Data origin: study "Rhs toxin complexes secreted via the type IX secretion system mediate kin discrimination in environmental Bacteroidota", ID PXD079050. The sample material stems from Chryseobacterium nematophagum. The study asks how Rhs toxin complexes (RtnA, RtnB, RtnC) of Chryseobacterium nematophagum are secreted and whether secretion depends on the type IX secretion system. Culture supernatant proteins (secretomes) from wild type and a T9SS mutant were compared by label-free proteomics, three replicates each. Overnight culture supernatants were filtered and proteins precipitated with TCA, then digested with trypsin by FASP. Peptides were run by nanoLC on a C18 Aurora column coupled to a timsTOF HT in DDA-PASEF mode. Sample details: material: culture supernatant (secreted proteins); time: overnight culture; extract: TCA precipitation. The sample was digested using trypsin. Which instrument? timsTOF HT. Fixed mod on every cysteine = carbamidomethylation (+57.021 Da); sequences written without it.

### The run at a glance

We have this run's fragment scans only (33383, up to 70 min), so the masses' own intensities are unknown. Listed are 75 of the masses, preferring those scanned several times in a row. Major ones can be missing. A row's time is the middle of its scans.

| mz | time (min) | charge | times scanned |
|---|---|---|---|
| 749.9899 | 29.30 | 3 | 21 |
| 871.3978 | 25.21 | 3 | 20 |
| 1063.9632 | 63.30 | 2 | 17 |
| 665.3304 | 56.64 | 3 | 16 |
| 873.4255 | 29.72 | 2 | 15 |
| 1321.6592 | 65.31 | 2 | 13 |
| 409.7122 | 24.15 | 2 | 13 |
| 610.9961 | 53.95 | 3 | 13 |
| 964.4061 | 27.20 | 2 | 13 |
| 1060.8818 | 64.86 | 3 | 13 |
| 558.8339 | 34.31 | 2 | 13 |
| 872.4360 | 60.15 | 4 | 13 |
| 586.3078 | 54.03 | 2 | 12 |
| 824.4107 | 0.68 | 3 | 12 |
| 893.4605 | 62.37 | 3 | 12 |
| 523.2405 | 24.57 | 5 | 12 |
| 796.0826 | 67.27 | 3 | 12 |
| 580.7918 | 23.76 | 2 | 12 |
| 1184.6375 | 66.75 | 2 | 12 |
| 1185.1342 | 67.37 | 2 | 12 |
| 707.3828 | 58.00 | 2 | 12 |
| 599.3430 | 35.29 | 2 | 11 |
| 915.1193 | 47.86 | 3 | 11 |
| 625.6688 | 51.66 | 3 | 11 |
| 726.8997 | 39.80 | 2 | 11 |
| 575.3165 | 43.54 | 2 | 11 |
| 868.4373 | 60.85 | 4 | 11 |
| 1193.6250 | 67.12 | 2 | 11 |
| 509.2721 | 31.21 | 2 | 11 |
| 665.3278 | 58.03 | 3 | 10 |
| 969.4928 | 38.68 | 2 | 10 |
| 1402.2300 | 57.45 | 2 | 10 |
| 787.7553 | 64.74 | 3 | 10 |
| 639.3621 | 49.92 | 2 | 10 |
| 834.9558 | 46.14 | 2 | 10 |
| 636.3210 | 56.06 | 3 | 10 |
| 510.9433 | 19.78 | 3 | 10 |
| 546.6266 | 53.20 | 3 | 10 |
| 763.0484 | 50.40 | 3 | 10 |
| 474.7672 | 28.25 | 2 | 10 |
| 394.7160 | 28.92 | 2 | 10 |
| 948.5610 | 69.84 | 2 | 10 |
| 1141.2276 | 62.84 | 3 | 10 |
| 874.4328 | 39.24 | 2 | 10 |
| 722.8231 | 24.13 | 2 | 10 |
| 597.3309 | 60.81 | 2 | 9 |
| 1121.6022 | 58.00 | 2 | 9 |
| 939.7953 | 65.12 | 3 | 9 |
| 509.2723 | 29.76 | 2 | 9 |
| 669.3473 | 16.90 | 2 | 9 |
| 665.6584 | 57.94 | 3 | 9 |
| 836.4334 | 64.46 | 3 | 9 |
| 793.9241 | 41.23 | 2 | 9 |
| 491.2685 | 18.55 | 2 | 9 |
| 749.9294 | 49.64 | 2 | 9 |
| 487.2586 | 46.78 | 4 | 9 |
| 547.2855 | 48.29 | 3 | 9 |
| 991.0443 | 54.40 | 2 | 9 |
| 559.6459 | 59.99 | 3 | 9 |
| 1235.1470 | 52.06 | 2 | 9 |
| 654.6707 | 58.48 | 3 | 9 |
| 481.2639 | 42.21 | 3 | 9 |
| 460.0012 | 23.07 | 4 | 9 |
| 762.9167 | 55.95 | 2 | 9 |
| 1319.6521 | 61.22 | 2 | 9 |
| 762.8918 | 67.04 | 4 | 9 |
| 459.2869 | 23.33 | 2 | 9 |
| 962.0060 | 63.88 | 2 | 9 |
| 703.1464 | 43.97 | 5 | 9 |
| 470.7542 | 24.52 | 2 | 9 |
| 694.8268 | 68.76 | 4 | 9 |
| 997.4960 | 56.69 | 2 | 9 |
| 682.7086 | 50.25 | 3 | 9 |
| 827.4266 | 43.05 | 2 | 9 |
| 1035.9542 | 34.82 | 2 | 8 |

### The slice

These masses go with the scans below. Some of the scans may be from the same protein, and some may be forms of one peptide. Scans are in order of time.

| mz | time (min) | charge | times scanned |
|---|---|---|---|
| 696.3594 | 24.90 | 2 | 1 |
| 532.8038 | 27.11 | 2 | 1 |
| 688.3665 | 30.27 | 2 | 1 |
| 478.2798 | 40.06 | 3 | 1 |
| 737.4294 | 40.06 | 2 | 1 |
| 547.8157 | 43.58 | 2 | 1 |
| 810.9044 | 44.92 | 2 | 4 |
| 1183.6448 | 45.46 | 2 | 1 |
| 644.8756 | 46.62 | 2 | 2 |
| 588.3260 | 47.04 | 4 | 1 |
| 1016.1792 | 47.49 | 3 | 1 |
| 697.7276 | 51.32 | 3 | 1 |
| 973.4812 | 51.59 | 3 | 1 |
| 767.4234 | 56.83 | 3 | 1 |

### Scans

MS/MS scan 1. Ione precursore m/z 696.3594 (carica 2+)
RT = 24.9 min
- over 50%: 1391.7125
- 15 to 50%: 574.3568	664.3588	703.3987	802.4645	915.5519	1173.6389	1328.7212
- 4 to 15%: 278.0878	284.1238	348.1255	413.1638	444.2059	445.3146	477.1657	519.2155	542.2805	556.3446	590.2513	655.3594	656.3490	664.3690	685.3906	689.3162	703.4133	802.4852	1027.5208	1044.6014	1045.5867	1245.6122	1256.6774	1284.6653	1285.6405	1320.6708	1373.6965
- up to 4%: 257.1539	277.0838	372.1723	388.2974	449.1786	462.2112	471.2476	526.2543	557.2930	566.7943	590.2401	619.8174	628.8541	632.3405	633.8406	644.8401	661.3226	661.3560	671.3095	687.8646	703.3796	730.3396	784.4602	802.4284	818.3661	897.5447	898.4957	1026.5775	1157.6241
Proposed peptide: AM[Oxidation]EELVEEGKIK [0.99]
From: Aldo/keto reductase (D1632_09640, A0A3M7LCY4)
Assigned peaks:
| m/z | ion |
|---|---|
| 277.0838 | int M[Oxidation]E |
| 284.1238 | b3-CH4SO |
| 348.1255 | b3 |
| 388.2974 | y3 |
| 445.3146 | y4 |
| 471.2476 | int EELV |
| 477.1657 | b4 |
| 519.2155 | int M[Oxidation]EEL |
| 526.2543 | b5-CH4SO |
| 556.3446 | y5-H2O |
| 574.3568 | y5 |
| 590.2513 | b5 |
| 661.3226 | a6 |
| 664.3588 | prec-CH4SO^2+ |
| 671.3095 | b6-H2O |
| 685.3906 | y6-H2O |
| 689.3162 | b6 |
| 703.3987 | y6 |
| 784.4602 | y7-H2O |
| 802.4645 | y7 |
| 818.3661 | b7 |
| 897.5447 | y8-H2O |
| 915.5519 | y8 |
| 1026.5775 | y9-H2O |
| 1044.6014 | y9 |
| 1173.6389 | y10 |
| 1245.6122 | b11 |
| 1256.6774 | y11-CH4SO |
| 1320.6708 | y11 |
| 1391.7125 | prec |

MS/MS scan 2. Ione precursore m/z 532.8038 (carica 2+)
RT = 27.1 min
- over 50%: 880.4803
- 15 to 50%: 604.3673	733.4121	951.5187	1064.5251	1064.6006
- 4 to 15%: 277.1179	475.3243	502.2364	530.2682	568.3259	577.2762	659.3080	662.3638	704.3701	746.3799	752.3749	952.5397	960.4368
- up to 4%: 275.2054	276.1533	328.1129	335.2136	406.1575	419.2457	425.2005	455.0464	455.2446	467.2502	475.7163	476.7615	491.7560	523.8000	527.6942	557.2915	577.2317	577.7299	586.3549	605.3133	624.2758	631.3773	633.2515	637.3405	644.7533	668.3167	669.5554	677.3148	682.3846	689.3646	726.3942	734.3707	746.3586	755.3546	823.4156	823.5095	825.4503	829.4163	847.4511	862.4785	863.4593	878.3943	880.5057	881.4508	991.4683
Proposed peptide: IAFEESLKK [0.99]
From: Aldo/keto reductase (D1632_09640, A0A3M7LCY4)
Assigned peaks:
| m/z | ion |
|---|---|
| 275.2054 | y2 |
| 277.1179 | int FE |
| 467.2502 | y8-H2O^2+ |
| 475.3243 | y4 |
| 523.8000 | prec-H2O^2+ |
| 586.3549 | y5-H2O |
| 604.3673 | y5 |
| 659.3080 | b6-H2O |
| 677.3148 | b6 |
| 733.4121 | y6 |
| 862.4785 | y7-H2O |
| 863.4593 | y7-NH3 |
| 880.4803 | y7 |
| 951.5187 | y8 |
| 1064.6006 | prec |

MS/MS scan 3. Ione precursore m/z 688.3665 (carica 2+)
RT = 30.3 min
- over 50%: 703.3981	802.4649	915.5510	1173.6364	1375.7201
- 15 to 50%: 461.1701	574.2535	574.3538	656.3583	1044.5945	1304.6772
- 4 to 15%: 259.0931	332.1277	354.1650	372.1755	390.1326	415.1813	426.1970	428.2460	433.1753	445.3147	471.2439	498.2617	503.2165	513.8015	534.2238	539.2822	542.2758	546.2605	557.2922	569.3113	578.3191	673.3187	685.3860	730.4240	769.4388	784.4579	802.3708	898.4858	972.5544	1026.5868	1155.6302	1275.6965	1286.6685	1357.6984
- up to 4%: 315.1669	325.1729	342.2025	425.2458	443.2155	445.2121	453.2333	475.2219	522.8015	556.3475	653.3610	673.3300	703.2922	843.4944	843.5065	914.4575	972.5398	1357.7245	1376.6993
Relative to scan 1, this peptide measures about 15.99 Da lighter. Shared peaks include scan 1's y4, y5, y6, y7, y8, y9 and y10. Moved by the same mass: that scan's b4 to 461.1701, b5 to 574.2535, b6 to 673.3187, b7 to 802.3708, y11 to 1304.6772.
Proposed peptide: AMEELVEEGKIK [0.99]
From: Aldo/keto reductase (D1632_09640, A0A3M7LCY4)
Assigned peaks:
| m/z | ion |
|---|---|
| 259.0931 | int EE |
| 315.1669 | int EGK |
| 332.1277 | b3 |
| 342.2025 | int ELV |
| 354.1650 | int EEL-H2O |
| 372.1755 | int EEL |
| 390.1326 | int MEE |
| 415.1813 | int VEEG |
| 433.1753 | a4 |
| 445.3147 | y4 |
| 461.1701 | b4 |
| 471.2439 | int EELV |
| 503.2165 | int MEEL |
| 522.8015 | y9^2+ |
| 546.2605 | a5 |
| 556.3475 | y5-H2O |
| 574.2535 | b5 |
| 574.3538 | y5 |
| 578.3191 | y10-H2O^2+ |
| 673.3187 | b6 |
| 685.3860 | y6-H2O |
| 703.3981 | y6 |
| 784.4579 | y7-H2O |
| 802.3708 | b7 |
| 802.4649 | y7 |
| 915.5510 | y8 |
| 1026.5868 | y9-H2O |
| 1044.5945 | y9 |
| 1155.6302 | y10-H2O |
| 1173.6364 | y10 |
| 1286.6685 | y11-H2O |
| 1304.6772 | y11 |
| 1375.7201 | prec |

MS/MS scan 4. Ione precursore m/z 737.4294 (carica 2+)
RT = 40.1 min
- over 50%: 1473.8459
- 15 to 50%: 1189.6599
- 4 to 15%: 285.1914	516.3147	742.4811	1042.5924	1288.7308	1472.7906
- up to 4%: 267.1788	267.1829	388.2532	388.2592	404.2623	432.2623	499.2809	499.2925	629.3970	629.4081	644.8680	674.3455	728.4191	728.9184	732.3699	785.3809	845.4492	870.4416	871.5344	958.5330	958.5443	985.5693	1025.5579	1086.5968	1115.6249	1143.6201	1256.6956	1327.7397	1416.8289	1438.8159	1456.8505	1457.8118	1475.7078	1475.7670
Proposed peptide: GKVFGNELLQGIAK [0.99]
From: Aldo/keto reductase (D1632_09640, A0A3M7LCY4)
Assigned peaks:
| m/z | ion |
|---|---|
| 267.1829 | b3-H2O |
| 285.1914 | b3 |
| 388.2532 | y4 |
| 432.2623 | b4 |
| 499.2925 | y5-NH3 |
| 516.3147 | y5 |
| 629.3970 | y6 |
| 644.8680 | y12^2+ |
| 728.4191 | prec-H2O^2+ |
| 728.9184 | prec-NH3^2+ |
| 732.3699 | b7 |
| 742.4811 | y7 |
| 845.4492 | b8 |
| 871.5344 | y8 |
| 958.5330 | b9 |
| 985.5693 | y9 |
| 1025.5579 | y10-NH3 |
| 1042.5924 | y10 |
| 1086.5968 | b10 |
| 1115.6249 | a11 |
| 1143.6201 | b11 |
| 1189.6599 | y11 |
| 1256.6956 | b12 |
| 1288.7308 | y12 |
| 1327.7397 | b13 |
| 1416.8289 | y13 |
| 1473.8459 | prec |

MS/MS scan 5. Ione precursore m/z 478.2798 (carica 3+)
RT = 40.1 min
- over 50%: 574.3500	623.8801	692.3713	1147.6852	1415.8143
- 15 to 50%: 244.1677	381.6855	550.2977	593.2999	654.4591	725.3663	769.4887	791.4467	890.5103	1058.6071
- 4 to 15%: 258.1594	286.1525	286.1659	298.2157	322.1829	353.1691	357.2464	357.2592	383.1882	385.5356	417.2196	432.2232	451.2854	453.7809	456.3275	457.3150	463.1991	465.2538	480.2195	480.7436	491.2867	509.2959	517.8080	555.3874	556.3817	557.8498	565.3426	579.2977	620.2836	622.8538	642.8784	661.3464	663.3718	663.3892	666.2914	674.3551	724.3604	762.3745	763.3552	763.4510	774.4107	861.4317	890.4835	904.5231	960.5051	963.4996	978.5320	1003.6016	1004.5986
Proposed peptide: WVIQHDVVVIPK [0.99]
From: Aldo/keto reductase (D1632_09640, A0A3M7LCY4)
Assigned peaks:
| m/z | ion |
|---|---|
| 244.1677 | y2 |
| 258.1594 | a2 |
| 286.1525 | b2 |
| 298.2157 | int VVV |
| 357.2464 | y3 |
| 381.6855 | b6-NH3^2+ |
| 453.7809 | y8^2+ |
| 456.3275 | y4 |
| 480.2195 | int QHDV |
| 480.7436 | b8-NH3^2+ |
| 509.2959 | b4-H2O |
| 517.8080 | y9^2+ |
| 555.3874 | y5 |
| 565.3426 | y10-H2O^2+ |
| 574.3500 | y10^2+ |
| 623.8801 | y11^2+ |
| 654.4591 | y6 |
| 762.3745 | b6-NH3 |
| 769.4887 | y7 |
| 861.4317 | b7-NH3 |
| 960.5051 | b8-NH3 |
| 1147.6852 | y10 |

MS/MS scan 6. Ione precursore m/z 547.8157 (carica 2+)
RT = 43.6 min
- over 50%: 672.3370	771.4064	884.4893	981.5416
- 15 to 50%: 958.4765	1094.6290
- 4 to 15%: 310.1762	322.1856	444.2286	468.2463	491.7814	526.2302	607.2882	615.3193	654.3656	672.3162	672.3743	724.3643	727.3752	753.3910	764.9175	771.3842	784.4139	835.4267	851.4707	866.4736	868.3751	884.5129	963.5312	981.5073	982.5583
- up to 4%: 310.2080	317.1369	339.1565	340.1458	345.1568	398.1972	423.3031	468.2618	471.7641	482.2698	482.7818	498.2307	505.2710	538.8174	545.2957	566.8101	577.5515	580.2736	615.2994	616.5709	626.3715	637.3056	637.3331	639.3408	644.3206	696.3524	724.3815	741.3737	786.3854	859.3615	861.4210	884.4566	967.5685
Proposed peptide: IPLVGFGTYK [0.99]
From: Aldo/keto reductase (D1632_09640, A0A3M7LCY4)
Assigned peaks:
| m/z | ion |
|---|---|
| 310.1762 | y2 |
| 468.2463 | y4 |
| 482.2698 | y9-H2O^2+ |
| 538.8174 | prec-H2O^2+ |
| 615.3193 | y5 |
| 672.3370 | y6 |
| 753.3910 | y7-H2O |
| 771.4064 | y7 |
| 866.4736 | y8-H2O |
| 884.4893 | y8 |
| 963.5312 | y9-H2O |
| 981.5416 | y9 |
| 1094.6290 | prec |

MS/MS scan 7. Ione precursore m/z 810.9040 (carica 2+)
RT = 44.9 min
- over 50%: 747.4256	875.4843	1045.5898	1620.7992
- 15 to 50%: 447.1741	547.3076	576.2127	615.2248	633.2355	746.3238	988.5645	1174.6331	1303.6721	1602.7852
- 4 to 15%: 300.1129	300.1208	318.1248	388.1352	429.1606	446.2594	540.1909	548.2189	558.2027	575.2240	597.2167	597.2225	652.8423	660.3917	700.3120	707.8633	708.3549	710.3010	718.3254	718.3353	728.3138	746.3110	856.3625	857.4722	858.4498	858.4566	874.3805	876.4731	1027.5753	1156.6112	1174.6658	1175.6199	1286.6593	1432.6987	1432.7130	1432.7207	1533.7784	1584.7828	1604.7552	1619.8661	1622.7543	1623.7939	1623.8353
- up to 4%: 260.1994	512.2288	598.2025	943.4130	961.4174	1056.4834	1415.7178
Proposed peptide: STEEEGIQSITDALK [0.99]
From: Aldo/keto reductase (D1632_09640, A0A3M7LCY4)
Assigned peaks:
| m/z | ion |
|---|---|
| 260.1994 | y2 |
| 300.1208 | b3-H2O |
| 318.1248 | b3 |
| 388.1352 | int EEE |
| 429.1606 | b4-H2O |
| 446.2594 | y4 |
| 447.1741 | b4 |
| 547.3076 | y5 |
| 548.2189 | a5 |
| 558.2027 | b5-H2O |
| 576.2127 | b5 |
| 615.2248 | b6-H2O |
| 633.2355 | b6 |
| 660.3917 | y6 |
| 707.8633 | y13-H2O^2+ |
| 708.3549 | y13-NH3^2+ |
| 718.3254 | a7 |
| 728.3138 | b7-H2O |
| 746.3238 | b7 |
| 747.4256 | y7 |
| 856.3625 | b8-H2O |
| 857.4722 | y8-H2O |
| 858.4566 | y8-NH3 |
| 874.3805 | b8 |
| 875.4843 | y8 |
| 943.4130 | b9-H2O |
| 961.4174 | b9 |
| 988.5645 | y9 |
| 1027.5753 | y10-H2O |
| 1045.5898 | y10 |
| 1056.4834 | b10-H2O |
| 1156.6112 | y11-H2O |
| 1174.6331 | y11 |
| 1286.6593 | y12-NH3 |
| 1303.6721 | y12 |
| 1415.7178 | y13-NH3 |
| 1432.7130 | y13 |
| 1533.7784 | y14 |
| 1620.7992 | prec |

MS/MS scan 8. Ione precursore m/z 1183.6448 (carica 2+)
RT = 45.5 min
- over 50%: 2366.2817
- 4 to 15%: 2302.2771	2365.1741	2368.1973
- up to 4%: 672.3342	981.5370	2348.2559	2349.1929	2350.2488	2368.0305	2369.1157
Proposed peptide: M[Oxidation]KELILNDGNKIPLVGFGTYK [0.60]; else anything else [0.40]
From: Aldo/keto reductase (D1632_09640, A0A3M7LCY4), if the peptide is right
Assigned peaks:
| m/z | ion |
|---|---|
| 672.3342 | y6 |
| 981.5370 | y9 |
| 2366.2817 | prec |

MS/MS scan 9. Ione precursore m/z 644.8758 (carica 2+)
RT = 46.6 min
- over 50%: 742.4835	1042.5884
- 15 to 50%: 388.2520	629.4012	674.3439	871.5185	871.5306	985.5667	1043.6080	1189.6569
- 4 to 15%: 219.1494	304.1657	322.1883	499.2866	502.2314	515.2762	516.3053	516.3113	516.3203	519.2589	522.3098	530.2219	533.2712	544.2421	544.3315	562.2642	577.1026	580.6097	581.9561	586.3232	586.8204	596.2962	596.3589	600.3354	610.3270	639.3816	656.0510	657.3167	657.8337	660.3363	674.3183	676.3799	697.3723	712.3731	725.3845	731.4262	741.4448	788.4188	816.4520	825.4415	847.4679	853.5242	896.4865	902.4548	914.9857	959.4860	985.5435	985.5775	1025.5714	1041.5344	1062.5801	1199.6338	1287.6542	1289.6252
Compared with scan 4, this peptide measures about 185.11 Da lighter. The peaks in common include scan 4's y4, y5, y6, y7, y8, y9, y10 and y11. Moved by the same mass: that scan's b8 to 660.3363 (b6 here).
Proposed peptide: VFGNELLQGIAK [0.90]
From: Aldo/keto reductase (D1632_09640, A0A3M7LCY4)
Assigned peaks:
| m/z | ion |
|---|---|
| 219.1494 | a2 |
| 304.1657 | b3 |
| 388.2520 | y4 |
| 499.2866 | y5-NH3 |
| 516.3113 | y5 |
| 530.2219 | b5-NH3 |
| 586.3232 | y11-H2O^2+ |
| 586.8204 | y11-NH3^2+ |
| 629.4012 | y6 |
| 660.3363 | b6 |
| 742.4835 | y7 |
| 853.5242 | y8-H2O |
| 871.5306 | y8 |
| 985.5667 | y9 |
| 1025.5714 | y10-NH3 |
| 1042.5884 | y10 |
| 1189.6569 | y11 |

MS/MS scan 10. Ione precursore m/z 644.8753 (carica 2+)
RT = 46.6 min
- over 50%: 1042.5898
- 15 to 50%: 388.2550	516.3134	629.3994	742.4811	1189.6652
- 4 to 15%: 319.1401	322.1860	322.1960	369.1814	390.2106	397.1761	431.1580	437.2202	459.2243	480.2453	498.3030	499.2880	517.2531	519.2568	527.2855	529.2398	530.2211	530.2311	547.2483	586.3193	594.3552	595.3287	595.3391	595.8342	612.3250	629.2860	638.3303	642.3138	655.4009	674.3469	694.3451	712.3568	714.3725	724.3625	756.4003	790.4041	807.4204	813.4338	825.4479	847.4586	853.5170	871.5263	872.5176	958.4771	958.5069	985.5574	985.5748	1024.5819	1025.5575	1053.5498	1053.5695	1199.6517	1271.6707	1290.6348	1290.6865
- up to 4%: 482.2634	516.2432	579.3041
The same precursor as scan 9 and at about the same time. Recurring here: that scan's y4, y5, y6, y7, y8, y9, y10 and y11.
Proposed peptide: VFGNELLQGIAK [0.90]
From: Aldo/keto reductase (D1632_09640, A0A3M7LCY4)
Assigned peaks:
| m/z | ion |
|---|---|
| 319.1401 | int FGN |
| 388.2550 | y4 |
| 499.2880 | y5-NH3 |
| 516.3134 | y5 |
| 519.2568 | a5 |
| 529.2398 | b5-H2O |
| 530.2211 | b5-NH3 |
| 547.2483 | b5 |
| 586.3193 | y11-H2O^2+ |
| 595.3287 | y11^2+ |
| 629.3994 | y6 |
| 742.4811 | y7 |
| 756.4003 | b7-NH3 |
| 853.5170 | y8-H2O |
| 871.5263 | y8 |
| 958.5069 | b9 |
| 985.5748 | y9 |
| 1024.5819 | y10-H2O |
| 1025.5575 | y10-NH3 |
| 1042.5898 | y10 |
| 1053.5695 | b10-H2O |
| 1189.6652 | y11 |

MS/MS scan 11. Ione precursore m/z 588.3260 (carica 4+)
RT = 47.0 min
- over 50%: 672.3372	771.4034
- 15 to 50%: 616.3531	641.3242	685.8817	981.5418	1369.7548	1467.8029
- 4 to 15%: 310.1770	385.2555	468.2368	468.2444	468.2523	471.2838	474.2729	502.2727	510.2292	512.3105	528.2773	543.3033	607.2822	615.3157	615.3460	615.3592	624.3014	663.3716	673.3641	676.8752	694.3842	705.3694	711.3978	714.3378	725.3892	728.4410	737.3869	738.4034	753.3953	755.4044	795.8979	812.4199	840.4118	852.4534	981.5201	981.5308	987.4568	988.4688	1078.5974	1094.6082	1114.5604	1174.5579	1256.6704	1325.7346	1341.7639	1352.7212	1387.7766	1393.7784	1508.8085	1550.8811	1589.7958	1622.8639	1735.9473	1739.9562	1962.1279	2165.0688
Compared with scan 6, this peptide measures about 1255.66 Da heavier. The peaks in common include that scan's y2, y4, y5, y6, y7 and y9.
Proposed peptide: MKELILNDGNKIPLVGFGTYK [0.99]
From: Aldo/keto reductase (D1632_09640, A0A3M7LCY4)
Assigned peaks:
| m/z | ion |
|---|---|
| 310.1770 | y2 |
| 468.2444 | y4 |
| 474.2729 | a4 |
| 502.2727 | b4 |
| 615.3157 | y5 |
| 615.3592 | b5 |
| 672.3372 | y6 |
| 676.8752 | b12-NH3^2+ |
| 711.3978 | b6-NH3 |
| 725.3892 | b13-NH3^2+ |
| 728.4410 | b6 |
| 753.3953 | y7-H2O |
| 771.4034 | y7 |
| 981.5418 | y9 |
| 1094.6082 | y10 |
| 1256.6704 | b11 |
| 1341.7639 | a12 |
| 1352.7212 | b12-NH3 |
| 1369.7548 | b12 |
| 1393.7784 | y13 |
| 1508.8085 | y14 |
| 1622.8639 | y15 |
| 1735.9473 | b16 |
| 1962.1279 | y18 |

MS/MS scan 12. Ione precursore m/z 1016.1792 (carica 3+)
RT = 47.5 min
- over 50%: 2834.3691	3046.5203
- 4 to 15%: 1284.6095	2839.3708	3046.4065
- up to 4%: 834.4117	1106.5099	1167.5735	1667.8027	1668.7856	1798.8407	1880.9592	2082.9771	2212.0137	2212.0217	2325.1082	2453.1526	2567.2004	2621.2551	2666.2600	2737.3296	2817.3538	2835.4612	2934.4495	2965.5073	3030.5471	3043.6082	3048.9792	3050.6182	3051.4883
Proposed peptide: IVPAVNQIEFHPGYWQPELTEYCKK [0.90]
From: Aldo/keto reductase (D1632_09640, A0A3M7LCY4)
Assigned peaks:
| m/z | ion |
|---|---|
| 1106.5099 | y17^2+ |
| 1167.5735 | y9 |
| 1798.8407 | y14 |
| 2082.9771 | y16 |
| 2212.0137 | y17 |
| 2325.1082 | y18 |
| 2453.1526 | y19 |
| 2567.2004 | y20 |
| 2666.2600 | y21 |
| 2737.3296 | y22 |
| 2817.3538 | y23-NH3 |
| 2834.3691 | y23 |
| 3046.5203 | prec |

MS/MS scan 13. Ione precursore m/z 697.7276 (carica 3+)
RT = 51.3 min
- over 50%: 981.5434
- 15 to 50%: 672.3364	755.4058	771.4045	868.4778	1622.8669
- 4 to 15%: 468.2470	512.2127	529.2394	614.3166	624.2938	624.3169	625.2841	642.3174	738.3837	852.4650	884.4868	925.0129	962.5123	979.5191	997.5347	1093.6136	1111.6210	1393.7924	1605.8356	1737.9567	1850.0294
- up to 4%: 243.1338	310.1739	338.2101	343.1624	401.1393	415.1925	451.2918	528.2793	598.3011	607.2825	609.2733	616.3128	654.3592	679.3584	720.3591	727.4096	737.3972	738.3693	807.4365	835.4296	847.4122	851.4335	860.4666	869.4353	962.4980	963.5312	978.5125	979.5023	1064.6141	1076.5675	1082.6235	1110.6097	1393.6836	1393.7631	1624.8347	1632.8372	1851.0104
Against scan 11, the neutral mass is about 259.11 Da lighter. Recurring here: that scan's y2, y4, y6, y7, y9, y13 and y15. Moved by the same mass: scan 11's b11 to 997.5347 (b9 here).
Proposed peptide: ELILNDGNKIPLVGFGTYK [0.99]
From: Aldo/keto reductase (D1632_09640, A0A3M7LCY4)
Assigned peaks:
| m/z | ion |
|---|---|
| 243.1338 | b2 |
| 310.1739 | y2 |
| 338.2101 | b3-H2O |
| 343.1624 | int LND |
| 401.1393 | int NDGN |
| 415.1925 | int DGNK |
| 451.2918 | b4-H2O |
| 468.2470 | y4 |
| 672.3364 | y6 |
| 737.3972 | b7-H2O |
| 738.3693 | b7-NH3 |
| 755.4058 | b7 |
| 771.4045 | y7 |
| 851.4335 | b8-H2O |
| 868.4778 | y16^2+ |
| 869.4353 | b8 |
| 884.4868 | y8 |
| 925.0129 | y17^2+ |
| 963.5312 | y9-H2O |
| 979.5191 | b9-H2O |
| 981.5434 | y9 |
| 997.5347 | b9 |
| 1082.6235 | a10 |
| 1110.6097 | b10 |
| 1111.6210 | b10 13C |
| 1393.7924 | y13 |
| 1605.8356 | y15-NH3 |
| 1622.8669 | y15 |

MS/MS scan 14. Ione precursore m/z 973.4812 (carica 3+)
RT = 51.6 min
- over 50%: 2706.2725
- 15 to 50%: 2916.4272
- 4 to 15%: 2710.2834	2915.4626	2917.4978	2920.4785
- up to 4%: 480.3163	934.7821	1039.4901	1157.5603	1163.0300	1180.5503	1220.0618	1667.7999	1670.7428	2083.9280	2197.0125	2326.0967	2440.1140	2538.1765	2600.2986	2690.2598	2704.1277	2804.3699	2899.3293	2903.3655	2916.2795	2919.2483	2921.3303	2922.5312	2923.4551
Against scan 12, this peptide measures about 128.09 Da lighter. Moved by the same mass: scan 12's y9 to 1039.4901 (y8 here), y14 to 1670.7428 (y13 here), y17 to 2083.9280 (y16 here), y18 to 2197.0125 (y17 here), y21 to 2538.1765 (y20 here).
Proposed peptide: IVPAVNQIEFHPGYWQPELTEYCK [0.90]
From: Aldo/keto reductase (D1632_09640, A0A3M7LCY4)
Assigned peaks:
| m/z | ion |
|---|---|
| 480.3163 | b5 |
| 1039.4901 | y8 |
| 1163.0300 | y18^2+ |
| 1220.0618 | y19^2+ |
| 1670.7428 | y13 |
| 2083.9280 | y16 |
| 2197.0125 | y17 |
| 2538.1765 | y20 |
| 2706.2725 | y22 |

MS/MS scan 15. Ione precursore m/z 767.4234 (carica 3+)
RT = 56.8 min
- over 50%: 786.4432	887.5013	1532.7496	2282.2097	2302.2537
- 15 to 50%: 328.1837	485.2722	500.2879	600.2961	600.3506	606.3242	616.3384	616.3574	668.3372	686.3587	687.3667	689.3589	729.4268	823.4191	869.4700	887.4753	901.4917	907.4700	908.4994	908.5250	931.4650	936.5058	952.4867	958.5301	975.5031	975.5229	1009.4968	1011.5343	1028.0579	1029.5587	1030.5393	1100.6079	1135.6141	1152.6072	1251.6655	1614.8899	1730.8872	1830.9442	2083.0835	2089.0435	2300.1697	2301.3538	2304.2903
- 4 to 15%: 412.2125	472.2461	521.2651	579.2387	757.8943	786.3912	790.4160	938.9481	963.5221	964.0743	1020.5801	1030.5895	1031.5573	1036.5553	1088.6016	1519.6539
Proposed peptide: KLDLQYVDLYLIHWPANAK [0.99]
From: Aldo/keto reductase (D1632_09640, A0A3M7LCY4)
Assigned peaks:
| m/z | ion |
|---|---|
| 412.2125 | y7^2+ |
| 500.2879 | y5 |
| 686.3587 | y6 |
| 823.4191 | y7 |
| 907.4700 | y15-NH3^2+ |
| 936.5058 | y8 |
| 963.5221 | y16-H2O^2+ |
| 975.5229 | b8 |
| 1088.6016 | b9 |
| 1251.6655 | b10 |
| 1614.8899 | b13 |
| 1830.9442 | y15 |
| 2083.0835 | b17 |

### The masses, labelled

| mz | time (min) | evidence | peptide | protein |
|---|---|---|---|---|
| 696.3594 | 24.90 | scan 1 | AM[Oxidation]EELVEEGKIK | Aldo/keto reductase (A0A3M7LCY4) |
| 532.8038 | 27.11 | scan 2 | IAFEESLKK | Aldo/keto reductase (A0A3M7LCY4) |
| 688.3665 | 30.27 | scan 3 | AMEELVEEGKIK | Aldo/keto reductase (A0A3M7LCY4) |
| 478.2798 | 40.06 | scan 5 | WVIQHDVVVIPK | Aldo/keto reductase (A0A3M7LCY4) |
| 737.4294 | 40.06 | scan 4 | GKVFGNELLQGIAK | Aldo/keto reductase (A0A3M7LCY4) |
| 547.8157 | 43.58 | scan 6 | IPLVGFGTYK | Aldo/keto reductase (A0A3M7LCY4) |
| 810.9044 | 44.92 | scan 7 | STEEEGIQSITDALK | Aldo/keto reductase (A0A3M7LCY4) |
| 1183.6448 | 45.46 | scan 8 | M[Oxidation]KELILNDGNKIPLVGFGTYK (uncertain) | Aldo/keto reductase (A0A3M7LCY4), if the peptide is right |
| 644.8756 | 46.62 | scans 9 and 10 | VFGNELLQGIAK | Aldo/keto reductase (A0A3M7LCY4) |
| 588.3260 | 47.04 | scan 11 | MKELILNDGNKIPLVGFGTYK | Aldo/keto reductase (A0A3M7LCY4) |
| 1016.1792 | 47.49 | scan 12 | IVPAVNQIEFHPGYWQPELTEYCKK | Aldo/keto reductase (A0A3M7LCY4) |
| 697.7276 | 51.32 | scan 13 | ELILNDGNKIPLVGFGTYK | Aldo/keto reductase (A0A3M7LCY4) |
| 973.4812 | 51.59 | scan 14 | IVPAVNQIEFHPGYWQPELTEYCK | Aldo/keto reductase (A0A3M7LCY4) |
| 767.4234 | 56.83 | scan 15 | KLDLQYVDLYLIHWPANAK | Aldo/keto reductase (A0A3M7LCY4) |

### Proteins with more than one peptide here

- Scans 1, 2, 3, 4, 5, 6, 7, 9, 10, 11, 12, 13, 14 and 15: 12 peptides of Aldo/keto reductase (D1632_09640, A0A3M7LCY4). These scans cover residues 1-36, 86-112, 127-138, 159-183, 197-210 and 223-234 of its 280 residues. Scan 8 may belong here too.